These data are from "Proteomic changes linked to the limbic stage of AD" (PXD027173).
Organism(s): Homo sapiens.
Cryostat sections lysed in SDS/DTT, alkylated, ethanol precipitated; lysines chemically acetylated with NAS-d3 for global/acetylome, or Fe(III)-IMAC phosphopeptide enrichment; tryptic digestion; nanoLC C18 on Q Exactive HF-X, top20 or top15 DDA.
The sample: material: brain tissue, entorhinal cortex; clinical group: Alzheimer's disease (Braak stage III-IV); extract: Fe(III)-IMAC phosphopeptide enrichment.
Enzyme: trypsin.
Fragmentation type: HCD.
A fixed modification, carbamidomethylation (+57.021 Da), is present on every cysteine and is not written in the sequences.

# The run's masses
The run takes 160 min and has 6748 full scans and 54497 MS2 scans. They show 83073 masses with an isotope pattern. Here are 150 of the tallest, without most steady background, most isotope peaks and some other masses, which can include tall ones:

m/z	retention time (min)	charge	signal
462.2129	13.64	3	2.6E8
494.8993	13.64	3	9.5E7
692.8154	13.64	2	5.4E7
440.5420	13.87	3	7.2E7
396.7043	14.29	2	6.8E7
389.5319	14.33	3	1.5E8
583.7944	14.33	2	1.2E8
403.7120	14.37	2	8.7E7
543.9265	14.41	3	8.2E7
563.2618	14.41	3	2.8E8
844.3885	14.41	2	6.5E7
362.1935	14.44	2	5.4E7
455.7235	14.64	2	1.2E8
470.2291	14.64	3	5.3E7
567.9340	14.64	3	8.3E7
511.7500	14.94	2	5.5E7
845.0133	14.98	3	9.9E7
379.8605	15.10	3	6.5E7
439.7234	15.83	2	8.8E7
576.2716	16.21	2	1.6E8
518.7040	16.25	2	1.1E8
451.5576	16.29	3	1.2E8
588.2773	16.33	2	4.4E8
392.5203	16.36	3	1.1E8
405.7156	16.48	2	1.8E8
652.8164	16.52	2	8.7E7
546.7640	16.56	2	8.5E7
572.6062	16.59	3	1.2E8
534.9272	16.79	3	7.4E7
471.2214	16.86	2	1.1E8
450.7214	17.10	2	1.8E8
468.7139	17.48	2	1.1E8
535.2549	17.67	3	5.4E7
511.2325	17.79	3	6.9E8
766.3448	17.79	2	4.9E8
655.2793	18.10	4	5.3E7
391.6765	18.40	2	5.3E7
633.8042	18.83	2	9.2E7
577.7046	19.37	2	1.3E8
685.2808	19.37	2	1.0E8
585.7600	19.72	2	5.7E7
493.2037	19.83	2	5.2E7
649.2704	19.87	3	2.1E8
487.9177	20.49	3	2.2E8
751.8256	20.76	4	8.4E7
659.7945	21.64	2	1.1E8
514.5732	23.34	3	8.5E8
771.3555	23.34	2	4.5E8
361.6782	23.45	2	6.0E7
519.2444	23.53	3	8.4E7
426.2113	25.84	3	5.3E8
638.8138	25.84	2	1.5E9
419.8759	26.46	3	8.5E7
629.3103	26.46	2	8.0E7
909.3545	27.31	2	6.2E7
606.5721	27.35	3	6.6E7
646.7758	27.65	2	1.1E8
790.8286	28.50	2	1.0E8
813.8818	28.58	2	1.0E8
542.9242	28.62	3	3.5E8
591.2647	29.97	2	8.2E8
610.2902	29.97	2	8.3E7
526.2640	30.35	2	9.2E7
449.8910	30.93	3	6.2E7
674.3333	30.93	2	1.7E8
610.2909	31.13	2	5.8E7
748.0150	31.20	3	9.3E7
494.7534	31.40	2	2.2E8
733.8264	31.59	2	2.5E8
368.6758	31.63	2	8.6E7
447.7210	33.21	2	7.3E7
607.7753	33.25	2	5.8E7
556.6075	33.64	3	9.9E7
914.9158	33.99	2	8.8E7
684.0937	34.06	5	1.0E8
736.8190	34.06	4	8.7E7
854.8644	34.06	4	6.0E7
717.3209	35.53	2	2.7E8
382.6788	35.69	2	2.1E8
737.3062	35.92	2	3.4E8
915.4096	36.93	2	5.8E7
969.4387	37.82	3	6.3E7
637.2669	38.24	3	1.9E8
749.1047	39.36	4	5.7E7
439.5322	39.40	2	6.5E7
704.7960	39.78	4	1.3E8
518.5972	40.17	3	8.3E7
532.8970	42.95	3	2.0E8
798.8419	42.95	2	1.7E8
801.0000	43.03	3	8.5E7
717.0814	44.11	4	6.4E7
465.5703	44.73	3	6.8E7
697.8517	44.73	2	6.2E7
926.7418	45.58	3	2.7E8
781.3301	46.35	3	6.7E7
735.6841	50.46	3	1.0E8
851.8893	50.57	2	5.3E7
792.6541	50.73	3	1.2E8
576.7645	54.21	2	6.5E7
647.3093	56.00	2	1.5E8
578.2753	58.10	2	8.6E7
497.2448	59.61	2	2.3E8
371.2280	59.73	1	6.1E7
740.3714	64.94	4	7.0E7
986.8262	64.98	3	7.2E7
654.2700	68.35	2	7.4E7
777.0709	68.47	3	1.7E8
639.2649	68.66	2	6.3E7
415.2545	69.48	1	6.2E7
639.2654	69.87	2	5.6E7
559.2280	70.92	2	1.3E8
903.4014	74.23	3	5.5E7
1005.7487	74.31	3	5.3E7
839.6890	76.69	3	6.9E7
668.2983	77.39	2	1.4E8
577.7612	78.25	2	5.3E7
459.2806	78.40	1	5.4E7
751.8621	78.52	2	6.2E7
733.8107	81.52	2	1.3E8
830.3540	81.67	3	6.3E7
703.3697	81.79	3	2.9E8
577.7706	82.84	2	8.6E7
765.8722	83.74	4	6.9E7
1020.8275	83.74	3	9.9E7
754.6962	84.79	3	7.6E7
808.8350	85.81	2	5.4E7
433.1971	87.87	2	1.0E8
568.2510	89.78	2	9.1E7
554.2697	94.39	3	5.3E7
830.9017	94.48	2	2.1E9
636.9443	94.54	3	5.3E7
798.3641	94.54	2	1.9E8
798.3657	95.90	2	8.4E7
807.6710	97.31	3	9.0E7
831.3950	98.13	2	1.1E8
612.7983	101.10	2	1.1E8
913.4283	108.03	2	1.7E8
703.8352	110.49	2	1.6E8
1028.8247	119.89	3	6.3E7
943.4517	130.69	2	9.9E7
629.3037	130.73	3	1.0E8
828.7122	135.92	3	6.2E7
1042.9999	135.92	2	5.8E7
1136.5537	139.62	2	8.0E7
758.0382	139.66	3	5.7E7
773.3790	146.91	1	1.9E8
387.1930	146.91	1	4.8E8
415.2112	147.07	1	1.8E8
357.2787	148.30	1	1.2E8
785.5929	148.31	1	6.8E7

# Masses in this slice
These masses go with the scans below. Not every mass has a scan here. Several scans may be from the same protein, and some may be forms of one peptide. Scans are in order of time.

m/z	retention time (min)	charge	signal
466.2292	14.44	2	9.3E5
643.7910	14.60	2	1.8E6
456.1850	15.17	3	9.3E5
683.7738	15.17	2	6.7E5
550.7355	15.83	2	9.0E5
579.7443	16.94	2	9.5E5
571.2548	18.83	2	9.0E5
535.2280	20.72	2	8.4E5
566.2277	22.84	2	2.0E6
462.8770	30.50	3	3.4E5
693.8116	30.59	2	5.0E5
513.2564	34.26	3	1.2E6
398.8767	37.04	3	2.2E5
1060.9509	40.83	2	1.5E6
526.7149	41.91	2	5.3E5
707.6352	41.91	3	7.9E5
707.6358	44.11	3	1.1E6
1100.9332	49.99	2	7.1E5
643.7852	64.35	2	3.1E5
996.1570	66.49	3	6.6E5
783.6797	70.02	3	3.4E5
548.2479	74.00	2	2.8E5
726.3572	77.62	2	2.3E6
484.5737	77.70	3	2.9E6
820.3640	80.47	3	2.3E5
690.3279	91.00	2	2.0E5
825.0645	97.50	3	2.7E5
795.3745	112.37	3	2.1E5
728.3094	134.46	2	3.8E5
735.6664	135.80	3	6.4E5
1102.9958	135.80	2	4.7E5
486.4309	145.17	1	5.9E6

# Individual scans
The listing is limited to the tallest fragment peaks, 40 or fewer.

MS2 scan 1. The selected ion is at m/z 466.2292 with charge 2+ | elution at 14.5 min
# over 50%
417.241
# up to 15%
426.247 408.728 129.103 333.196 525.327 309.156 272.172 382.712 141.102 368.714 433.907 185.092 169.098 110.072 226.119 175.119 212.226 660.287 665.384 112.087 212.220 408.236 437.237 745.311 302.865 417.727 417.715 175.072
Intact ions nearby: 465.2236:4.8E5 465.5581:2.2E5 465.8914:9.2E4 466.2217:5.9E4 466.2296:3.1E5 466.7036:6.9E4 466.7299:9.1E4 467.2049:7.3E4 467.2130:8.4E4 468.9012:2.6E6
What it could be:
  PAPS[Phospho]ARPR 50%
  PAAS[Phospho]PRPR 10%
Ion assignments, taking the likeliest candidate:
112.087 → imm R-NH3
141.102 → a(2)
169.098 → b(2)
175.119 → y(1)
272.172 → y(2)
333.196 → y(6)-H3PO4^2
368.714 → y(7)-H3PO4^2
417.241 → precursor-H3PO4^2
660.287 → b(6)
665.384 → y(6)-H3PO4

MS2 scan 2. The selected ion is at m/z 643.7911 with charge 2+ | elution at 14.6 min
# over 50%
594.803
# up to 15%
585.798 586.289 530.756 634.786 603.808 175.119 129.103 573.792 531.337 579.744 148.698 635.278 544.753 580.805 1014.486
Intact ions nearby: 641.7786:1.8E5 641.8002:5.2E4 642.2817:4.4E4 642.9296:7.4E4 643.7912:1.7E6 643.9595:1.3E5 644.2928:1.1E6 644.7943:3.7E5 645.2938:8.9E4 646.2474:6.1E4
What it could be:
  KS[Phospho]ESEDSIRR 45%
  KSES[Phospho]EDSIRR 40%
Ion assignments, taking the likeliest candidate:
175.119 → y(1)
530.756 → y(9)-H3PO4^2
531.337 → y(4)
579.744 → y(9)^2
594.803 → precursor-H3PO4^2
634.786 → precursor-H2O^2
635.278 → precursor-NH3^2
1014.486 → b(9)-H3PO4

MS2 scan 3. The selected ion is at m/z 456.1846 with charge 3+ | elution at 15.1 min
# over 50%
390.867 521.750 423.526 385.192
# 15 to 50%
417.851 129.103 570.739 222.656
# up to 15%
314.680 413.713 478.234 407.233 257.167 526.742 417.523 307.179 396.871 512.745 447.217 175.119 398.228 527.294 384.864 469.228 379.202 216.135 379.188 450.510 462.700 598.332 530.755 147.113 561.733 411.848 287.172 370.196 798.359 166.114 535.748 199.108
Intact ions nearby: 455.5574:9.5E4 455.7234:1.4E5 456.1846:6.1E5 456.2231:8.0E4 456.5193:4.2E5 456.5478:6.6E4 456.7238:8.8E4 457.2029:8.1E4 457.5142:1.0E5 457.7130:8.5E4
What it could be:
  KSES[Phospho]EDS[Phospho]IRR 98%
Ion assignments:
166.114 → y(2)^2
175.119 → y(1)
199.108 → b(2)-NH3
216.135 → b(2)
222.656 → y(3)^2
257.167 → y(4)-H3PO4^2
314.680 → y(5)-H3PO4^2
379.202 → y(6)-H3PO4^2
423.526 → precursor-H3PO4^3
450.510 → precursor-NH3^3
462.700 → y(7)-H3PO4^2
570.739 → y(9)-H3PO4^2

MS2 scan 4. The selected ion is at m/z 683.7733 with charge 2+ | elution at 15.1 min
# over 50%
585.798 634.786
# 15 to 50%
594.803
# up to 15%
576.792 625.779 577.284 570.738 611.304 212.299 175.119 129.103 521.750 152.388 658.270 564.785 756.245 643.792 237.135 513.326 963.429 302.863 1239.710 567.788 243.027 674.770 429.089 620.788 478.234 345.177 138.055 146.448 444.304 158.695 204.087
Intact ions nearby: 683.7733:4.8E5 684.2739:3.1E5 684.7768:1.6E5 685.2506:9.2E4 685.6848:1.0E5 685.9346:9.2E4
What it could be:
  KSES[Phospho]EDS[Phospho]IRR 85%
  KS[Phospho]ESEDS[Phospho]IRR 15%
Ion assignments, taking the likeliest candidate:
175.119 → y(1)
345.177 → b(3)
444.304 → y(3)
513.326 → y(4)-H3PO4
570.738 → y(9)-H3PO4^2
611.304 → y(4)
634.786 → precursor-H3PO4^2
658.270 → b(6)-H3PO4
674.770 → precursor-H2O^2
756.245 → b(6)

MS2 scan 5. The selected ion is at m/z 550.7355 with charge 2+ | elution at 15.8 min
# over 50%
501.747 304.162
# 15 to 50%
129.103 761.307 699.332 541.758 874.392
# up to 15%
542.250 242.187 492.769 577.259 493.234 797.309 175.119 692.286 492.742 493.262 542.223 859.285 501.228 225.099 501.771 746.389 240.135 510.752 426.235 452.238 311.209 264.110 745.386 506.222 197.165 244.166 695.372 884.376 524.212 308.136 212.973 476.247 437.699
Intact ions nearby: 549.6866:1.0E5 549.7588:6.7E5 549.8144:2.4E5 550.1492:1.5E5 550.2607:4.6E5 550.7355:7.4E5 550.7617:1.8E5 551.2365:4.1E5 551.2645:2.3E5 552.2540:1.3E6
What it could be:
  KLS[Phospho]DASDER 99%
Ion assignments:
175.119 → y(1)
242.187 → b(2)
304.162 → y(2)
311.209 → b(3)-H3PO4
426.235 → b(4)-H3PO4
437.699 → y(8)-H3PO4^2
501.747 → precursor-H3PO4^2
506.222 → y(4)
524.212 → b(4)
542.223 → precursor-NH3^2
577.259 → y(5)
692.286 → y(6)
699.332 → b(7)-H3PO4
761.307 → y(7)-H3PO4
797.309 → b(7)
859.285 → y(7)
874.392 → y(8)-H3PO4

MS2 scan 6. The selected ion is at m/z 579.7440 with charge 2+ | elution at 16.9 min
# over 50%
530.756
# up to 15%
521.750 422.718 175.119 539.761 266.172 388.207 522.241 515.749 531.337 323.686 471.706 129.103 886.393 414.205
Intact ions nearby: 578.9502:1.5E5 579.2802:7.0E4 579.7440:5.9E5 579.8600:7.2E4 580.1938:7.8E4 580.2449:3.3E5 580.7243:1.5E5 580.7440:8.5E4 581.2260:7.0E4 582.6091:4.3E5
What it could be:
  SES[Phospho]EDSIRR 99%
Ion assignments:
175.119 → y(1)
266.172 → y(4)^2
323.686 → y(5)^2
388.207 → y(6)^2
422.718 → y(7)-H3PO4^2
471.706 → y(7)^2
530.756 → precursor-H3PO4^2
531.337 → y(4)
886.393 → b(8)-H3PO4

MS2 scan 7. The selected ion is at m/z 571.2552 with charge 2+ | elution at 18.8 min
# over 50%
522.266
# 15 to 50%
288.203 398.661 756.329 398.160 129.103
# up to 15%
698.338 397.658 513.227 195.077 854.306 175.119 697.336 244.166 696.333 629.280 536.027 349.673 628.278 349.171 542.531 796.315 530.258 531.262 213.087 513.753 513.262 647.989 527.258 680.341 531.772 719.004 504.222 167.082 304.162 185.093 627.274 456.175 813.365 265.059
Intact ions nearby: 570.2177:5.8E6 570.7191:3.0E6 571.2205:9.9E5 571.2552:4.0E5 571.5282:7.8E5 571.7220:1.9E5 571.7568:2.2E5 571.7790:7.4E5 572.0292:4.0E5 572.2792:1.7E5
What it could be:
  RSVS[Phospho]DNDIR 70%
  RS[Phospho]VSDNDIR 15%
Ion assignments, taking the likeliest candidate:
175.119 → y(1)
288.203 → y(2)
522.266 → precursor-H3PO4^2
527.258 → b(5)-H3PO4
756.329 → b(7)-H3PO4
854.306 → b(7)

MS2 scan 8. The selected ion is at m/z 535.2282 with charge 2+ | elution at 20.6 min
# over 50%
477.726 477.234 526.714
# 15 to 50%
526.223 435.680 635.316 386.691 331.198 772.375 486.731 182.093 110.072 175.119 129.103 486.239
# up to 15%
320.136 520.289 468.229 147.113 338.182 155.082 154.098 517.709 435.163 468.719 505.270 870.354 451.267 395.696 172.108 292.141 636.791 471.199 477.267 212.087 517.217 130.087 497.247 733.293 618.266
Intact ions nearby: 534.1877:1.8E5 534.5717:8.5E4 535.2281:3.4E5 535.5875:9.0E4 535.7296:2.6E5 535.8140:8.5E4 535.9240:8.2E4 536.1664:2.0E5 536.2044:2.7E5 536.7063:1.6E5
What it could be:
  QAHDS[Phospho]LYR 99%
Ion assignments:
110.072 → imm H
172.108 → a(2)
175.119 → y(1)
182.093 → b(2)-H2O
320.136 → b(3)-NH3
338.182 → y(2)
386.691 → y(6)-H3PO4^2
435.163 → b(4)-NH3
435.680 → y(6)^2
451.267 → y(3)
471.199 → y(7)^2
486.239 → precursor-H3PO4^2
520.289 → y(4)-H3PO4
526.223 → precursor-H2O^2
526.714 → precursor-NH3^2
618.266 → y(4)
635.316 → y(5)-H3PO4
733.293 → y(5)
772.375 → y(6)-H3PO4
870.354 → y(6)

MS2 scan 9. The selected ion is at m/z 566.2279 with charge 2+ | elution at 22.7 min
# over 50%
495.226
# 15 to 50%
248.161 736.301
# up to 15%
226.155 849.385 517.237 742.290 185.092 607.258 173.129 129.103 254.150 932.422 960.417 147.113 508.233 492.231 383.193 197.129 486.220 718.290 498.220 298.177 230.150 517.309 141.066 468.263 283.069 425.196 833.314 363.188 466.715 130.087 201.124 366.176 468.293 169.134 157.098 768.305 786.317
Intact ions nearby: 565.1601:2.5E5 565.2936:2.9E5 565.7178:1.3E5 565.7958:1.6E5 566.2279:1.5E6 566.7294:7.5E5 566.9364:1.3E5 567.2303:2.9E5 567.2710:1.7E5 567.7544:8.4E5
What it could be:
  TT[Phospho]IEDEDTK 90%
  T[Phospho]TIEDEDTK 5%
Ion assignments, taking the likeliest candidate:
129.103 → y(1)-H2O
130.087 → y(1)-NH3
147.113 → y(1)
185.092 → b(2)-H3PO4
230.150 → y(2)-H2O
248.161 → y(2)
283.069 → b(2)
298.177 → b(3)-H3PO4
363.188 → y(3)
425.196 → y(7)^2
466.715 → y(8)-H3PO4^2
492.231 → y(4)
517.237 → precursor-H3PO4^2
607.258 → y(5)
718.290 → y(6)-H2O
736.301 → y(6)
786.317 → b(7)-H3PO4
849.385 → y(7)
932.422 → y(8)-H3PO4

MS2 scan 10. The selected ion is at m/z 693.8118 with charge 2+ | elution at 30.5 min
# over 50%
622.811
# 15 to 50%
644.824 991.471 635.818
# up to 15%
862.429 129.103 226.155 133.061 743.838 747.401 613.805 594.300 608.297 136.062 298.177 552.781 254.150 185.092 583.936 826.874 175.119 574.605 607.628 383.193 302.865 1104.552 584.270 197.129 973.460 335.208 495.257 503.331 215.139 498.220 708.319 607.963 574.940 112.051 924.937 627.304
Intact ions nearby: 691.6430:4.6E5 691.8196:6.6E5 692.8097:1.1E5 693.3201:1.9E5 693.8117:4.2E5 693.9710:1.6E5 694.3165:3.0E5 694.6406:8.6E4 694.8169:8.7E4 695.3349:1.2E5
Compared with scan 9, this peptide measures about 255.17 Da heavier. Moved by the same mass: that scan's y(2) to 503.331 (y(4) here), y(4) to 747.401 (y(6) here), y(5) to 862.429 (y(7) here), y(6) to 991.471 (y(8) here), y(7) to 1104.552 (y(9) here).
What it could be:
  TT[Phospho]IEDEDTKVR 90%
  T[Phospho]TIEDEDTKVR 10%
Ion assignments, taking the likeliest candidate:
175.119 → y(1)
185.092 → b(2)-H3PO4
298.177 → b(3)-H3PO4
503.331 → y(4)
552.781 → y(9)^2
594.300 → y(10)-H3PO4^2
644.824 → precursor-H3PO4^2
747.401 → y(6)
862.429 → y(7)
973.460 → y(8)-H2O
991.471 → y(8)
1104.552 → y(9)

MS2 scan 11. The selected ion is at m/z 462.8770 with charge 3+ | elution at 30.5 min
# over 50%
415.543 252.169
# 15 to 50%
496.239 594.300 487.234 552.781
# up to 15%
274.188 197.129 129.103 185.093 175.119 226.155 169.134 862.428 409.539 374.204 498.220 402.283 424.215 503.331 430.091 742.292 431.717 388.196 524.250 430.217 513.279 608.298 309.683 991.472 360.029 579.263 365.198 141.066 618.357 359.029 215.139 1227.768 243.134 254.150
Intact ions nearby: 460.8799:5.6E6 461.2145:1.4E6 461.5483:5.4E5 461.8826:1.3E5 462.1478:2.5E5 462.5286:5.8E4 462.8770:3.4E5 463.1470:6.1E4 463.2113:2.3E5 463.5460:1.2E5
The same neutral mass as scan 10, in a different charge state and at about the same time. Recurring here: that scan's y(1), y(4), y(7), y(8) and y(9)^2.
What it could be:
  TT[Phospho]IEDEDTKVR 80%
  T[Phospho]TIEDEDTKVR 20%
Ion assignments, taking the likeliest candidate:
175.119 → y(1)
185.093 → b(2)-H3PO4
215.139 → internal IE-CO
243.134 → internal IE
252.169 → y(4)^2
274.188 → y(2)
309.683 → y(5)^2
365.198 → y(6)-H2O^2
374.204 → y(6)^2
402.283 → y(3)
430.217 → precursor-H3PO4^3
431.717 → y(7)^2
487.234 → y(8)-H2O^2
496.239 → y(8)^2
503.331 → y(4)
552.781 → y(9)^2
594.300 → y(10)-H3PO4^2
618.357 → y(5)
862.428 → y(7)
991.472 → y(8)

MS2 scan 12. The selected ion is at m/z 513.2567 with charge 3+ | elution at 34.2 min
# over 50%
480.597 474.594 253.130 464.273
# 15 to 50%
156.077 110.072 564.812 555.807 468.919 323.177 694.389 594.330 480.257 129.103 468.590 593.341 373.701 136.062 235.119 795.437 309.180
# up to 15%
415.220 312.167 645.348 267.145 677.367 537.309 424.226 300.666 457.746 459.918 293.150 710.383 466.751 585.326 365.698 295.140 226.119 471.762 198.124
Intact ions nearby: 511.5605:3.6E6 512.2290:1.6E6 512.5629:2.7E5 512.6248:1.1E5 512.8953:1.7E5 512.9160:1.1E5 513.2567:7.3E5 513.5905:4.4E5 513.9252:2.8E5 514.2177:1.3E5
What it could be:
  NS[Phospho]KPVHTTILNPH 99%
Ion assignments:
110.072 → imm H
156.077 → y(1)
235.119 → y(2)-H2O
253.130 → y(2)
312.167 → b(3)-H3PO4
323.177 → b(6)-H3PO4^2
373.701 → b(7)-H3PO4^2
424.226 → b(8)-H3PO4^2
457.746 → y(8)-H2O^2
466.751 → y(8)^2
480.257 → y(4)
480.597 → precursor-H3PO4^3
537.309 → b(10)-H3PO4^2
555.807 → y(10)-H2O^2
564.812 → y(10)^2
593.341 → y(5)
594.330 → b(11)-H3PO4^2
645.348 → b(6)-H3PO4
677.367 → y(6)-NH3
694.389 → y(6)
795.437 → y(7)

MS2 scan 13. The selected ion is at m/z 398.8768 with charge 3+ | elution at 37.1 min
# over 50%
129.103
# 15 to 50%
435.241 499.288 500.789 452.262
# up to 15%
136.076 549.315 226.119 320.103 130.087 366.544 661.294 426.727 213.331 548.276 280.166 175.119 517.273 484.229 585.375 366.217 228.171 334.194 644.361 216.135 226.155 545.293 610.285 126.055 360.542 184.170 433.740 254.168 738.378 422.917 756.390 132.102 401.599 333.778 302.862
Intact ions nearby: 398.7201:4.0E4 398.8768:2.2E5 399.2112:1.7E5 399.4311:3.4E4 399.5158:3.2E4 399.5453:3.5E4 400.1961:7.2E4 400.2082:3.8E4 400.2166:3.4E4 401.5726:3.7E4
What it could be:
  VKPQVS[Phospho]ESKL 55%
  VKPQVSES[Phospho]KL 45%
Ion assignments, taking the likeliest candidate:
132.102 → y(1)
228.171 → b(2)
366.217 → precursor-H3PO4^3
435.241 → y(8)-H3PO4^2
484.229 → y(8)^2
499.288 → y(9)-H3PO4^2
545.293 → y(5)-H3PO4
548.276 → y(9)^2
644.361 → y(6)-H3PO4

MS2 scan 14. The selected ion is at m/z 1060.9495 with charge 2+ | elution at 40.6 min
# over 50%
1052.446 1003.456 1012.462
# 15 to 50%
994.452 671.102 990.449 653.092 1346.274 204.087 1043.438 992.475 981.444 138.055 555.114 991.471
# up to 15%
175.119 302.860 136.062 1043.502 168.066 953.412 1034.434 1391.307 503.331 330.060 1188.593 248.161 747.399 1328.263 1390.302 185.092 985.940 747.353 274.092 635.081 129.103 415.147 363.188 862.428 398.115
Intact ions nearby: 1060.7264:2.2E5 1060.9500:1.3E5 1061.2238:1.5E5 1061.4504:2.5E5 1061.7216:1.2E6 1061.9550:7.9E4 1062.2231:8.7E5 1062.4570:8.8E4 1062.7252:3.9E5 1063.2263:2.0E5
What it could be:
  ESSES[Phospho]TNTTIEDEDTKVR 20%
  ESSESTNTT[Phospho]IEDEDTKVR 20%
  ESSESTNT[Phospho]TIEDEDTKVR 15%
  ESSEST[Phospho]NTTIEDEDTKVR 10%
Ion assignments, taking the likeliest candidate:
175.119 → y(1)
415.147 → b(4)-H2O
503.331 → y(4)
747.399 → y(6)
862.428 → y(7)
991.471 → y(8)
992.475 → y(8) iso1

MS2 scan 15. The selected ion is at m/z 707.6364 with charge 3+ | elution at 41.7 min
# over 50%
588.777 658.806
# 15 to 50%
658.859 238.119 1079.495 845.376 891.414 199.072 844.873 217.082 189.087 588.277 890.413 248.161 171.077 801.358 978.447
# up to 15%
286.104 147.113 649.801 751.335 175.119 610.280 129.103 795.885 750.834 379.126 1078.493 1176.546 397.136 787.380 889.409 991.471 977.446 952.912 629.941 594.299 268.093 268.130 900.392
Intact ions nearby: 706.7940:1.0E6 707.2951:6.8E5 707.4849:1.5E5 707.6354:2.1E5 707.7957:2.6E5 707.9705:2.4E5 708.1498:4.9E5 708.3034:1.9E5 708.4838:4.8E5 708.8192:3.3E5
What it could be:
  ESSESTNTT[Phospho]IEDEDTKVR 80%
  ESSESTNTTIEDEDT[Phospho]KVR 5%
  ESSESTNT[Phospho]TIEDEDTKVR 5%
Ion assignments, taking the likeliest candidate:
175.119 → y(1)
189.087 → a(2)
199.072 → b(2)-H2O
217.082 → b(2)
286.104 → b(3)-H2O
594.299 → y(10)-H3PO4^2
750.834 → y(12)^2
751.335 → y(12)^2 iso1
795.885 → y(14)-H3PO4^2
801.358 → y(13)^2
844.873 → y(14)^2
845.376 → y(14)^2 iso1
900.392 → y(15)-H2O^2
952.912 → y(16)^2
991.471 → y(8)

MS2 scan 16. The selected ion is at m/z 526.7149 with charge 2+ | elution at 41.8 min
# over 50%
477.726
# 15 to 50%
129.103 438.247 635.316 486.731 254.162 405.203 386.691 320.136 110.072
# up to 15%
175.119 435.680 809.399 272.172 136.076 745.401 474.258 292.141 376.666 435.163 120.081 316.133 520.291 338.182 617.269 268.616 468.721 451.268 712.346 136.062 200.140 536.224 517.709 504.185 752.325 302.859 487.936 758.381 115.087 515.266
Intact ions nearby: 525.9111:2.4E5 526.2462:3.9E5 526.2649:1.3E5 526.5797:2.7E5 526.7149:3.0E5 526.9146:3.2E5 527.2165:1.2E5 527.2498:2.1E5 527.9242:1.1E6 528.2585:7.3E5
Compared with scan 8, this peptide measures about 17.03 Da lighter. Shared peaks include scan 8's y(1), y(2), y(3) and y(6)^2.
What it could be:
  [Gln->pyro-Glu]-QAHDS[Phospho]LYR 99%
Ion assignments:
110.072 → imm H
136.076 → imm Y
175.119 → y(1)
292.141 → a(3)
320.136 → b(3)
338.182 → y(2)
386.691 → y(6)-H3PO4^2
435.163 → b(4)
435.680 → y(6)^2
451.268 → y(3)
477.726 → precursor-H3PO4^2
504.185 → b(5)-H3PO4
517.709 → precursor-H2O^2
520.291 → y(4)-H3PO4
617.269 → b(6)-H3PO4
635.316 → y(5)-H3PO4

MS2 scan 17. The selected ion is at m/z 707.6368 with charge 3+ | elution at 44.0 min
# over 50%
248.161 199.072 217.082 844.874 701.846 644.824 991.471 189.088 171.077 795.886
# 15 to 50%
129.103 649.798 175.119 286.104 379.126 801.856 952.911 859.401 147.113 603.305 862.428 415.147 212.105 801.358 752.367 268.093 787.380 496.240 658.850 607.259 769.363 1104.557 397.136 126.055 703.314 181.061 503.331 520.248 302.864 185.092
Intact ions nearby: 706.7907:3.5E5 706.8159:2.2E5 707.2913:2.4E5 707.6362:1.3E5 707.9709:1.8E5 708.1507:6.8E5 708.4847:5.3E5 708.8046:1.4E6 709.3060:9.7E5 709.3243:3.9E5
Relative to scan 10, this peptide measures about 734.28 Da heavier. The peaks in common include scan 10's y(1), y(4), y(7), y(8) and y(9).
What it could be:
  ESSESTNT[Phospho]TIEDEDTKVR 90%
  ESSESTNTT[Phospho]IEDEDTKVR 10%
Ion assignments, taking the likeliest candidate:
175.119 → y(1)
189.088 → a(2)
199.072 → b(2)-H2O
217.082 → b(2)
286.104 → b(3)-H2O
415.147 → b(4)-H2O
496.240 → y(8)^2
503.331 → y(4)
603.305 → y(10)^2
644.824 → y(11)-H3PO4^2
701.846 → y(12)-H3PO4^2
752.367 → y(13)-H3PO4^2
795.886 → y(14)-H3PO4^2
801.358 → y(13)^2
801.856 → y(13)^2 iso1
844.874 → y(14)^2
862.428 → y(7)
952.911 → y(16)^2
991.471 → y(8)
1104.557 → y(9)

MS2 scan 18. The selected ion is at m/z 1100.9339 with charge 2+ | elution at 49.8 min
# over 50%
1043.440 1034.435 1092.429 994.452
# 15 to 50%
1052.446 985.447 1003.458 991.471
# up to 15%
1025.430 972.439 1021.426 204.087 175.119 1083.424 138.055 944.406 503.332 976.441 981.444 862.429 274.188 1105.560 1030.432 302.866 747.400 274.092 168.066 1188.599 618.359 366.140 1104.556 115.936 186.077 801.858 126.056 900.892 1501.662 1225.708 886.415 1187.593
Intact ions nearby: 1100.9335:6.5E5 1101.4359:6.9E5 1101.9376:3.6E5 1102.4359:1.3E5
What it could be:
  ES[Phospho]SESTNTT[Phospho]IEDEDTKVR 30%
  ESS[Phospho]ESTNTT[Phospho]IEDEDTKVR 25%
  ESSES[Phospho]TNTT[Phospho]IEDEDTKVR 10%
  ES[Phospho]SESTNT[Phospho]TIEDEDTKVR 5%
Ion assignments, taking the likeliest candidate:
175.119 → y(1)
274.188 → y(2)
503.332 → y(4)
618.359 → y(5)
747.400 → y(6)
862.429 → y(7)
944.406 → y(16)-NH3^2
991.471 → y(8)
1092.429 → precursor-NH3^2
1104.556 → y(9)
1187.593 → y(10)-H3PO4

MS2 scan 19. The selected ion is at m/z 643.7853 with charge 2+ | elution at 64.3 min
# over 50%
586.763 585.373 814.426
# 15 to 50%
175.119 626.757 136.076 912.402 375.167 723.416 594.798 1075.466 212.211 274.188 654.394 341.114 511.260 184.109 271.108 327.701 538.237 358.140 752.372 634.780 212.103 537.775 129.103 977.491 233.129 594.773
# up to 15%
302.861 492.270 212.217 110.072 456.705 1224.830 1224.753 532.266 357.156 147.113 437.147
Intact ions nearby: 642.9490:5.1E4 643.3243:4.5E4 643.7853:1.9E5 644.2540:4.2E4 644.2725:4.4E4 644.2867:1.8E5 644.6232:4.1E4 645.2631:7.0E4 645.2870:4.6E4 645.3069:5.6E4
What it could be:
  NPYCS[Phospho]PTLVR 98%
Ion assignments:
136.076 → imm Y
175.119 → y(1)
184.109 → a(2)
212.103 → b(2)
274.188 → y(2)
327.701 → y(6)-H3PO4^2
357.156 → b(3)-H2O
358.140 → b(3)-NH3
375.167 → b(3)
456.705 → y(7)^2
537.775 → y(9)-H3PO4^2
538.237 → y(8)^2
585.373 → y(5)
586.763 → y(9)^2
594.798 → precursor-H3PO4^2
634.780 → precursor-H2O^2
654.394 → y(6)-H3PO4
752.372 → y(6)
814.426 → y(7)-H3PO4
912.402 → y(7)
977.491 → y(8)-H3PO4
1075.466 → y(8)

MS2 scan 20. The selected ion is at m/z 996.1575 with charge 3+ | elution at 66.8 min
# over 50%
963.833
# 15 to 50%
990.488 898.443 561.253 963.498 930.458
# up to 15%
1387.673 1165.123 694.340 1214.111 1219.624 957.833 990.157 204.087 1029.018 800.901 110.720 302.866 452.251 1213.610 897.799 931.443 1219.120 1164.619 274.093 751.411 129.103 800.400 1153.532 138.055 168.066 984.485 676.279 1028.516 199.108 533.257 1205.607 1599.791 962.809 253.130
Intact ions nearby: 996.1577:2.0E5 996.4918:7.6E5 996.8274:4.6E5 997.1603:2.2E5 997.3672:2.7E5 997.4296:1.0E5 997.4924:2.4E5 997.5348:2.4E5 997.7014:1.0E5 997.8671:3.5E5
What it could be: unknown

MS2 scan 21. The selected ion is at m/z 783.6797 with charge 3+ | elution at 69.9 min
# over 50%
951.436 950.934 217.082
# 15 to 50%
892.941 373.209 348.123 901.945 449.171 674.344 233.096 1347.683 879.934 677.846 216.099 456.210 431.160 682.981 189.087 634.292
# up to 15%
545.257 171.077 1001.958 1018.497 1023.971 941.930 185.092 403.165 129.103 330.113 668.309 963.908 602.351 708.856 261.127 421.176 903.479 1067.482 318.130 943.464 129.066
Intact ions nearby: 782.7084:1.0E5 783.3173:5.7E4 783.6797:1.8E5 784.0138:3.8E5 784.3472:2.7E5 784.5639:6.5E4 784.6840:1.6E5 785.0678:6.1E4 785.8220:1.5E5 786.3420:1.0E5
What it could be:
  TDMTPSTTS[Phospho]PPSYDSVTKPEK 85%
Ion assignments:
129.103 → y(1)-H2O
185.092 → internal PS
189.087 → a(2)
217.082 → b(2)
233.096 → internal MT
330.113 → b(3)-H2O
348.123 → b(3)
373.209 → y(3)
421.176 → a(4)
431.160 → b(4)-H2O
449.171 → b(4)
602.351 → y(5)
674.344 → y(12)^2
708.856 → y(13)-H3PO4^2
901.945 → y(17)-H3PO4^2
903.479 → y(8)
941.930 → y(17)-H2O^2
950.934 → y(17)^2
951.436 → y(17)^2 iso1
1347.683 → y(12)

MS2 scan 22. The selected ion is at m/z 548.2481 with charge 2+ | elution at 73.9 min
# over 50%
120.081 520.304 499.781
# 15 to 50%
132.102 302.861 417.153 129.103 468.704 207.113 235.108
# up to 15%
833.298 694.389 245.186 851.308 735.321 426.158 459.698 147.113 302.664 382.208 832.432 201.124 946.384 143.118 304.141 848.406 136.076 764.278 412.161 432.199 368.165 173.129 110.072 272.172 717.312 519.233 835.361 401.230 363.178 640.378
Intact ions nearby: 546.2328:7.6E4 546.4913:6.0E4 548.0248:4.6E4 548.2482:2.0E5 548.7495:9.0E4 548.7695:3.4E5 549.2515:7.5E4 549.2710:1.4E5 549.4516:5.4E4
What it could be:
  FSS[Phospho]PHQSLL 99%
Ion assignments:
110.072 → imm H
120.081 → imm F
132.102 → y(1)
173.129 → internal SL-CO
201.124 → internal SL
207.113 → a(2)
235.108 → b(2)
245.186 → y(2)
363.178 → internal PHQ
382.208 → y(7)-H3PO4^2
417.153 → b(7)-H2O^2
426.158 → b(7)^2
694.389 → y(6)
764.278 → b(6)
833.298 → b(7)-H2O
851.308 → b(7)
946.384 → b(8)-H2O

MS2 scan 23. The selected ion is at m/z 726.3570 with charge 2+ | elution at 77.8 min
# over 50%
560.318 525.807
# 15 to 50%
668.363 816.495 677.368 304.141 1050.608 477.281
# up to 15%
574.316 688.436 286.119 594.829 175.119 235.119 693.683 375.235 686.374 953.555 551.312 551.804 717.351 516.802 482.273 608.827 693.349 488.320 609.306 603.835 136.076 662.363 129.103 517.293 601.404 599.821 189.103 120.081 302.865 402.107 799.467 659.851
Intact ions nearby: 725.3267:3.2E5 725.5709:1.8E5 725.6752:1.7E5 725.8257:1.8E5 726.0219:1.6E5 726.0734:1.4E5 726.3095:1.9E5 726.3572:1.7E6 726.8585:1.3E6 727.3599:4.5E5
Against scan 22, this peptide measures about 356.22 Da heavier. Moved by the same mass: scan 22's y(1) to 488.320 (y(4) here), y(2) to 601.404 (y(5) here), y(6) to 1050.608 (y(9) here).
What it could be:
  FSS[Phospho]PHQSLLSIR 99%
Ion assignments:
120.081 → imm F
175.119 → y(1)
235.119 → internal PH
375.235 → y(3)
402.107 → b(3)
477.281 → y(8)^2
488.320 → y(4)
516.802 → y(9)-H2O^2
517.293 → y(9)-NH3^2
525.807 → y(9)^2
560.318 → y(10)-H3PO4^2
601.404 → y(5)
603.835 → y(11)-H3PO4^2
609.306 → y(10)^2
677.368 → precursor-H3PO4^2
688.436 → y(6)
717.351 → precursor-H2O^2
799.467 → y(7)-NH3
816.495 → y(7)
953.555 → y(8)
1050.608 → y(9)

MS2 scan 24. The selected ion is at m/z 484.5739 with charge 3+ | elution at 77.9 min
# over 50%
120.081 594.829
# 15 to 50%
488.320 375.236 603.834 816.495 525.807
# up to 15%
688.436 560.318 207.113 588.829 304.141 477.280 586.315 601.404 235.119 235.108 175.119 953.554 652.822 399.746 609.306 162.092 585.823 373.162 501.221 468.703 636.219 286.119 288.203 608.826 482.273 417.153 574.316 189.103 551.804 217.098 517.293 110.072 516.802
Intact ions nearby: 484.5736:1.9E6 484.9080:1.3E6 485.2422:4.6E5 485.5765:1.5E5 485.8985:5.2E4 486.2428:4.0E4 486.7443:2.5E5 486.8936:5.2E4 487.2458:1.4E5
Same neutral mass as scan 23, at another charge and at about the same time. Recurring here: that scan's y(4), y(5), y(6), y(7), y(8), y(8)^2, y(9)^2 and y(10)^2.
What it could be:
  FSS[Phospho]PHQSLLSIR 99%
Ion assignments:
110.072 → imm H
120.081 → imm F
175.119 → y(1)
207.113 → a(2)
217.098 → b(2)-H2O
235.108 → b(2)
235.119 → internal PH
288.203 → y(2)
375.236 → y(3)
399.746 → y(7)-H2O^2
417.153 → b(7)-H2O^2
477.280 → y(8)^2
488.320 → y(4)
516.802 → y(9)-H2O^2
517.293 → y(9)-NH3^2
525.807 → y(9)^2
560.318 → y(10)-H3PO4^2
601.404 → y(5)
603.834 → y(11)-H3PO4^2
609.306 → y(10)^2
636.219 → b(5)
652.822 → y(11)^2
688.436 → y(6)
816.495 → y(7)
953.554 → y(8)

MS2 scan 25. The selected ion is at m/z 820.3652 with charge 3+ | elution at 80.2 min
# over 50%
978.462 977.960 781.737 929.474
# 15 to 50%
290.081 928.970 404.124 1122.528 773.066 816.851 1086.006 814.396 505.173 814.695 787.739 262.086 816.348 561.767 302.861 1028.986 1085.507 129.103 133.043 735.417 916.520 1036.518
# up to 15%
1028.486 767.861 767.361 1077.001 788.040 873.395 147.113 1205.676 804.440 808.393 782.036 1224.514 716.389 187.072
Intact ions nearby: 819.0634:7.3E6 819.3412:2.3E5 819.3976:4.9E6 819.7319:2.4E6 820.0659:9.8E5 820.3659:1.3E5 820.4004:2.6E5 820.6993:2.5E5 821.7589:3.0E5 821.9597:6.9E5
What it could be:
  CENTPLIGRES[Phospho]PPPSYTSSMR 90%
Ion assignments:
133.043 → a(1)
262.086 → a(2)
290.081 → b(2)
404.124 → b(3)
505.173 → b(4)
561.767 → y(10)^2
767.361 → y(14)-H3PO4^2
767.861 → y(14)-H3PO4^2 iso1
814.695 → precursor-NH3^3
816.348 → y(14)^2
816.851 → y(14)^2 iso1
928.970 → y(17)-H3PO4^2
929.474 → y(17)-H3PO4^2 iso1
977.960 → y(17)^2
978.462 → y(17)^2 iso1
1028.486 → y(18)^2
1028.986 → y(18)^2 iso1
1036.518 → y(19)-H3PO4^2
1077.001 → y(19)-NH3^2
1085.507 → y(19)^2
1086.006 → y(19)^2 iso1
1122.528 → y(10)

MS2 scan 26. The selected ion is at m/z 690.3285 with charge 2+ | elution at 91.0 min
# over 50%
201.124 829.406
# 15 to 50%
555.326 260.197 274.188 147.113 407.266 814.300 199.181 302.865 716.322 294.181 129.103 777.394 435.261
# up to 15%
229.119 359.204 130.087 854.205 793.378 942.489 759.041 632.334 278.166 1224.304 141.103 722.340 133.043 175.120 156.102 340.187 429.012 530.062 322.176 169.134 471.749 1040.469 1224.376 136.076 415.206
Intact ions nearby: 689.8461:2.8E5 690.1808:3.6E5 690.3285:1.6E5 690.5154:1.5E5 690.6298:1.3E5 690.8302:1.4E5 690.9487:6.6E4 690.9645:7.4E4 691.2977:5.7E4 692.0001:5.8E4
What it could be:
  EPLIIS[Phospho]EEDVR 99%
Ion assignments:
175.120 → y(1)
274.188 → y(2)
322.176 → b(3)-H2O
340.187 → b(3)
415.206 → y(7)-H3PO4^2
435.261 → b(4)-H2O
471.749 → y(8)-H3PO4^2
716.322 → y(6)-H3PO4
814.300 → y(6)
829.406 → y(7)-H3PO4
942.489 → y(8)-H3PO4
1040.469 → y(8)

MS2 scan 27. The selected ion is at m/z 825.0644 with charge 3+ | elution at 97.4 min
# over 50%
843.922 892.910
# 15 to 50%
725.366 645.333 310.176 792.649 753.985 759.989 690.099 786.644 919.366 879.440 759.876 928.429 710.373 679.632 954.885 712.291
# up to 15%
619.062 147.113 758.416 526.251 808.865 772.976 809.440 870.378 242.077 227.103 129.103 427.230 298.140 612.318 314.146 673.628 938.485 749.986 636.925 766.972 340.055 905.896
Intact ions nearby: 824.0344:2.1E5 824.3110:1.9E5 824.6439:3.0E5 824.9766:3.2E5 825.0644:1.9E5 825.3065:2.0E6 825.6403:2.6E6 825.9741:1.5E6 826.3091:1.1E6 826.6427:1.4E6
What it could be:
  AQNLPQS[Phospho]PENTDLQVIPGSQTR 50%
  AQNLPQSPENT[Phospho]DLQVIPGSQTR 5%
Ion assignments, taking the likeliest candidate:
314.146 → b(3)
427.230 → b(4)
645.333 → y(6)
758.416 → y(7)

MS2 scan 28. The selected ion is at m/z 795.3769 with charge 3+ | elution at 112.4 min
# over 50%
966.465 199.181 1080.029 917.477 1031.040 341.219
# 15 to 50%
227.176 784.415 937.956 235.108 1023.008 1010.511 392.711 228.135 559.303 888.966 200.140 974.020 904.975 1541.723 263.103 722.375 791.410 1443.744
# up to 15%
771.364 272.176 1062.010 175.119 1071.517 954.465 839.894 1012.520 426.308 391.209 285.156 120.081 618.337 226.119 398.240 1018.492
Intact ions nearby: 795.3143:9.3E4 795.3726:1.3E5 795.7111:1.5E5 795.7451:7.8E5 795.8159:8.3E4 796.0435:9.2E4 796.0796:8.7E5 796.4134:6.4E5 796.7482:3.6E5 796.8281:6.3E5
What it could be:
  DFSGAGGIGVFSESSSVASKLSS[Phospho]K 15%
  DFSGAGGIGVFSESSSVAS[Phospho]KLSSK 15%
  DFSGAGGIGVFSESSSVASKLS[Phospho]SK 10%
  DFSGAGGIGVFSESSS[Phospho]VASKLSSK 5%
Ion assignments, taking the likeliest candidate:
120.081 → imm F
235.108 → a(2)
263.103 → b(2)
791.410 → y(16)-H3PO4^2
904.975 → y(19)-H3PO4^2
1012.520 → y(22)-H3PO4^2

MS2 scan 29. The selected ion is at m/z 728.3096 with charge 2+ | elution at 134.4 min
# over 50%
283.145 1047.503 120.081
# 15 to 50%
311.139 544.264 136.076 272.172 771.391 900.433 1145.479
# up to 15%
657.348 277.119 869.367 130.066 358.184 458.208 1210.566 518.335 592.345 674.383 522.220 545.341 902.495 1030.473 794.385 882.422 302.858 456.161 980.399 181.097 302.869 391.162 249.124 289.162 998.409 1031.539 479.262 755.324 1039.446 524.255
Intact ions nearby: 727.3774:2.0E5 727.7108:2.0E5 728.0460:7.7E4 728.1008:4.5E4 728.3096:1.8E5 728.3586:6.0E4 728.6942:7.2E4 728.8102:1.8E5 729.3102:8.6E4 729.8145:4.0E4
What it could be:
  FYFENLWS[Phospho]RN 99%
Ion assignments:
120.081 → imm F
136.076 → imm Y
249.124 → internal FE-CO
277.119 → internal FE
283.145 → a(2)
289.162 → y(2)
311.139 → b(2)
358.184 → y(3)-H3PO4
391.162 → internal FEN
456.161 → y(3)
458.208 → b(3)
524.255 → y(8)-H3PO4^2
544.264 → y(4)-H3PO4
657.348 → y(5)-H3PO4
755.324 → y(5)
771.391 → y(6)-H3PO4
869.367 → y(6)
900.433 → y(7)-H3PO4
980.399 → y(7)-H2O
998.409 → y(7)
1047.503 → y(8)-H3PO4
1145.479 → y(8)
1210.566 → y(9)-H3PO4

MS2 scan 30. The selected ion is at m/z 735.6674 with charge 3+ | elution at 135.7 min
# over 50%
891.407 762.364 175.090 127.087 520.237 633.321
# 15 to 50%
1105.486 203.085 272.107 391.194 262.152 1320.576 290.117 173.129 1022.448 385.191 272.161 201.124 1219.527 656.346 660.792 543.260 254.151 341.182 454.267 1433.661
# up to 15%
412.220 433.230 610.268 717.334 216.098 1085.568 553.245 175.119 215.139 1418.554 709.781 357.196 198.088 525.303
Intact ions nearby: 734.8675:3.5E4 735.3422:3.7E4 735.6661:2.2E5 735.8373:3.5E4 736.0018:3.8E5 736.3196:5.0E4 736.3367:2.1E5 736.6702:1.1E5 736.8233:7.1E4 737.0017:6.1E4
What it could be:
  AMSIASILTNT[Phospho]MEELEESR 99%
Ion assignments:
173.129 → internal SI-CO
175.090 → a(2)
175.119 → y(1)
198.088 → internal TN-H2O
201.124 → internal SI
203.085 → b(2)
215.139 → internal LT
216.098 → internal TN
254.151 → internal SIA-H2O
262.152 → y(2)
272.107 → b(3)-H2O
272.161 → internal SIA
290.117 → b(3)
385.191 → b(4)-H2O
391.194 → y(3)
520.237 → y(4)
543.260 → b(6)-H2O
553.245 → y(9)-H3PO4^2
610.268 → y(10)-H3PO4^2
633.321 → y(5)
656.346 → b(7)-H2O
660.792 → y(11)-H3PO4^2
709.781 → y(11)^2
717.334 → y(12)-H3PO4^2
762.364 → y(6)
891.407 → y(7)
1022.448 → y(8)
1085.568 → b(11)-H3PO4
1105.486 → y(9)-H3PO4
1219.527 → y(10)-H3PO4
1320.576 → y(11)-H3PO4
1418.554 → y(11)
1433.661 → y(12)-H3PO4

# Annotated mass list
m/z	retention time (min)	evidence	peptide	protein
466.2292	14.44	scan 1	PAPS[Phospho]ARPR (only a guess)	-
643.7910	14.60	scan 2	KS[Phospho]ESEDSIRR (site uncertain)	SCN2A (or a close relative)
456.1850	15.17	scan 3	KSES[Phospho]EDS[Phospho]IRR	SCN2A (or a close relative)
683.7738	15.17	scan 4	KSES[Phospho]EDS[Phospho]IRR (site uncertain)	SCN2A (or a close relative)
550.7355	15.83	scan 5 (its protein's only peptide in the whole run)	KLS[Phospho]DASDER	FAM91A1 (rests on one peptide)
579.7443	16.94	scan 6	SES[Phospho]EDSIRR	SCN2A (or a close relative)
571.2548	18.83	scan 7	RSVS[Phospho]DNDIR (site uncertain)	VCP
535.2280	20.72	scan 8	QAHDS[Phospho]LYR	TTYH3
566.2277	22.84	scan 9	TT[Phospho]IEDEDTK (site uncertain)	CAMK2A
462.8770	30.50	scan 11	TT[Phospho]IEDEDTKVR (site uncertain)	CAMK2A
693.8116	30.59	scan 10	TT[Phospho]IEDEDTKVR (site uncertain)	CAMK2A
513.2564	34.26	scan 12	NS[Phospho]KPVHTTILNPH	CAMK2A
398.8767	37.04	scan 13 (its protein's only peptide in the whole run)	VKPQVS[Phospho]ESKL (site uncertain)	ACOT8 (rests on one peptide)
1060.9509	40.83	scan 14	ESSES[Phospho]TNTTIEDEDTKVR (only a guess)	CAMK2A, if the peptide is right
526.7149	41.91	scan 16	[Gln->pyro-Glu]-QAHDS[Phospho]LYR	TTYH3
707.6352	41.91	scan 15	ESSESTNTT[Phospho]IEDEDTKVR (site uncertain)	CAMK2A
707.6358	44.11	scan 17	ESSESTNT[Phospho]TIEDEDTKVR (site uncertain)	CAMK2A
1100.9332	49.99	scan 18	ES[Phospho]SESTNTT[Phospho]IEDEDTKVR (only a guess)	CAMK2A, if the peptide is right
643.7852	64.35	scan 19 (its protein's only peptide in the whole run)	NPYCS[Phospho]PTLVR	SH2D5 (rests on one peptide)
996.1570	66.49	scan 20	unknown	-
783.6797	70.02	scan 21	TDMTPSTTS[Phospho]PPSYDSVTKPEK	SCN2A
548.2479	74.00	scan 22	FSS[Phospho]PHQSLL	SCN2A
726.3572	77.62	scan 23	FSS[Phospho]PHQSLLSIR	SCN2A
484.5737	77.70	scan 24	FSS[Phospho]PHQSLLSIR	SCN2A
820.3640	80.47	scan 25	CENTPLIGRES[Phospho]PPPSYTSSMR	TTYH3
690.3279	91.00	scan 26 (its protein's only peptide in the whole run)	EPLIIS[Phospho]EEDVR	CDH18 (rests on one peptide)
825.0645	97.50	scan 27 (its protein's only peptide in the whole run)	AQNLPQS[Phospho]PENTDLQVIPGSQTR (uncertain)	CNNM3, if the peptide is right (rests on one peptide)
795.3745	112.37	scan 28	DFSGAGGIGVFSESSSVASKLSS[Phospho]K (only a guess)	SCN2A, if the peptide is right
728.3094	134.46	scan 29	FYFENLWS[Phospho]RN	CAMK2A
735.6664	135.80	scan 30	AMSIASILTNT[Phospho]MEELEESR	SCN2A
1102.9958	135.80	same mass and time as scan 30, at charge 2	AMSIASILTNT[Phospho]MEELEESR	SCN2A
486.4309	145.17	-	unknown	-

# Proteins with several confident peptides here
- Scans 2, 3, 4, 6, 21, 22, 23, 24 and 30: 6 peptides of Sodium channel protein type 2 subunit alpha (SCN2A, Q99250). These scans cover residues 525-534, 552-563, 704-722 and 1963-1983 of its 2005 residues. 2 of the peptides could also come from a close relative. Scan 28 may belong here too.
- Scans 8, 16 and 25: 2 peptides of Protein tweety homolog 3 (TTYH3, Q9C0H2). These scans cover residues 433-440 and 486-506 of its 523 residues.
- Scans 9, 10, 11, 12, 15, 17 and 29: 5 peptides of Calcium/calmodulin-dependent protein kinase type II subunit alpha (CAMK2A, Q9UQM7). These scans cover residues 329-346 and 397-418 of its 478 residues. Scans 14 and 18 may belong here too.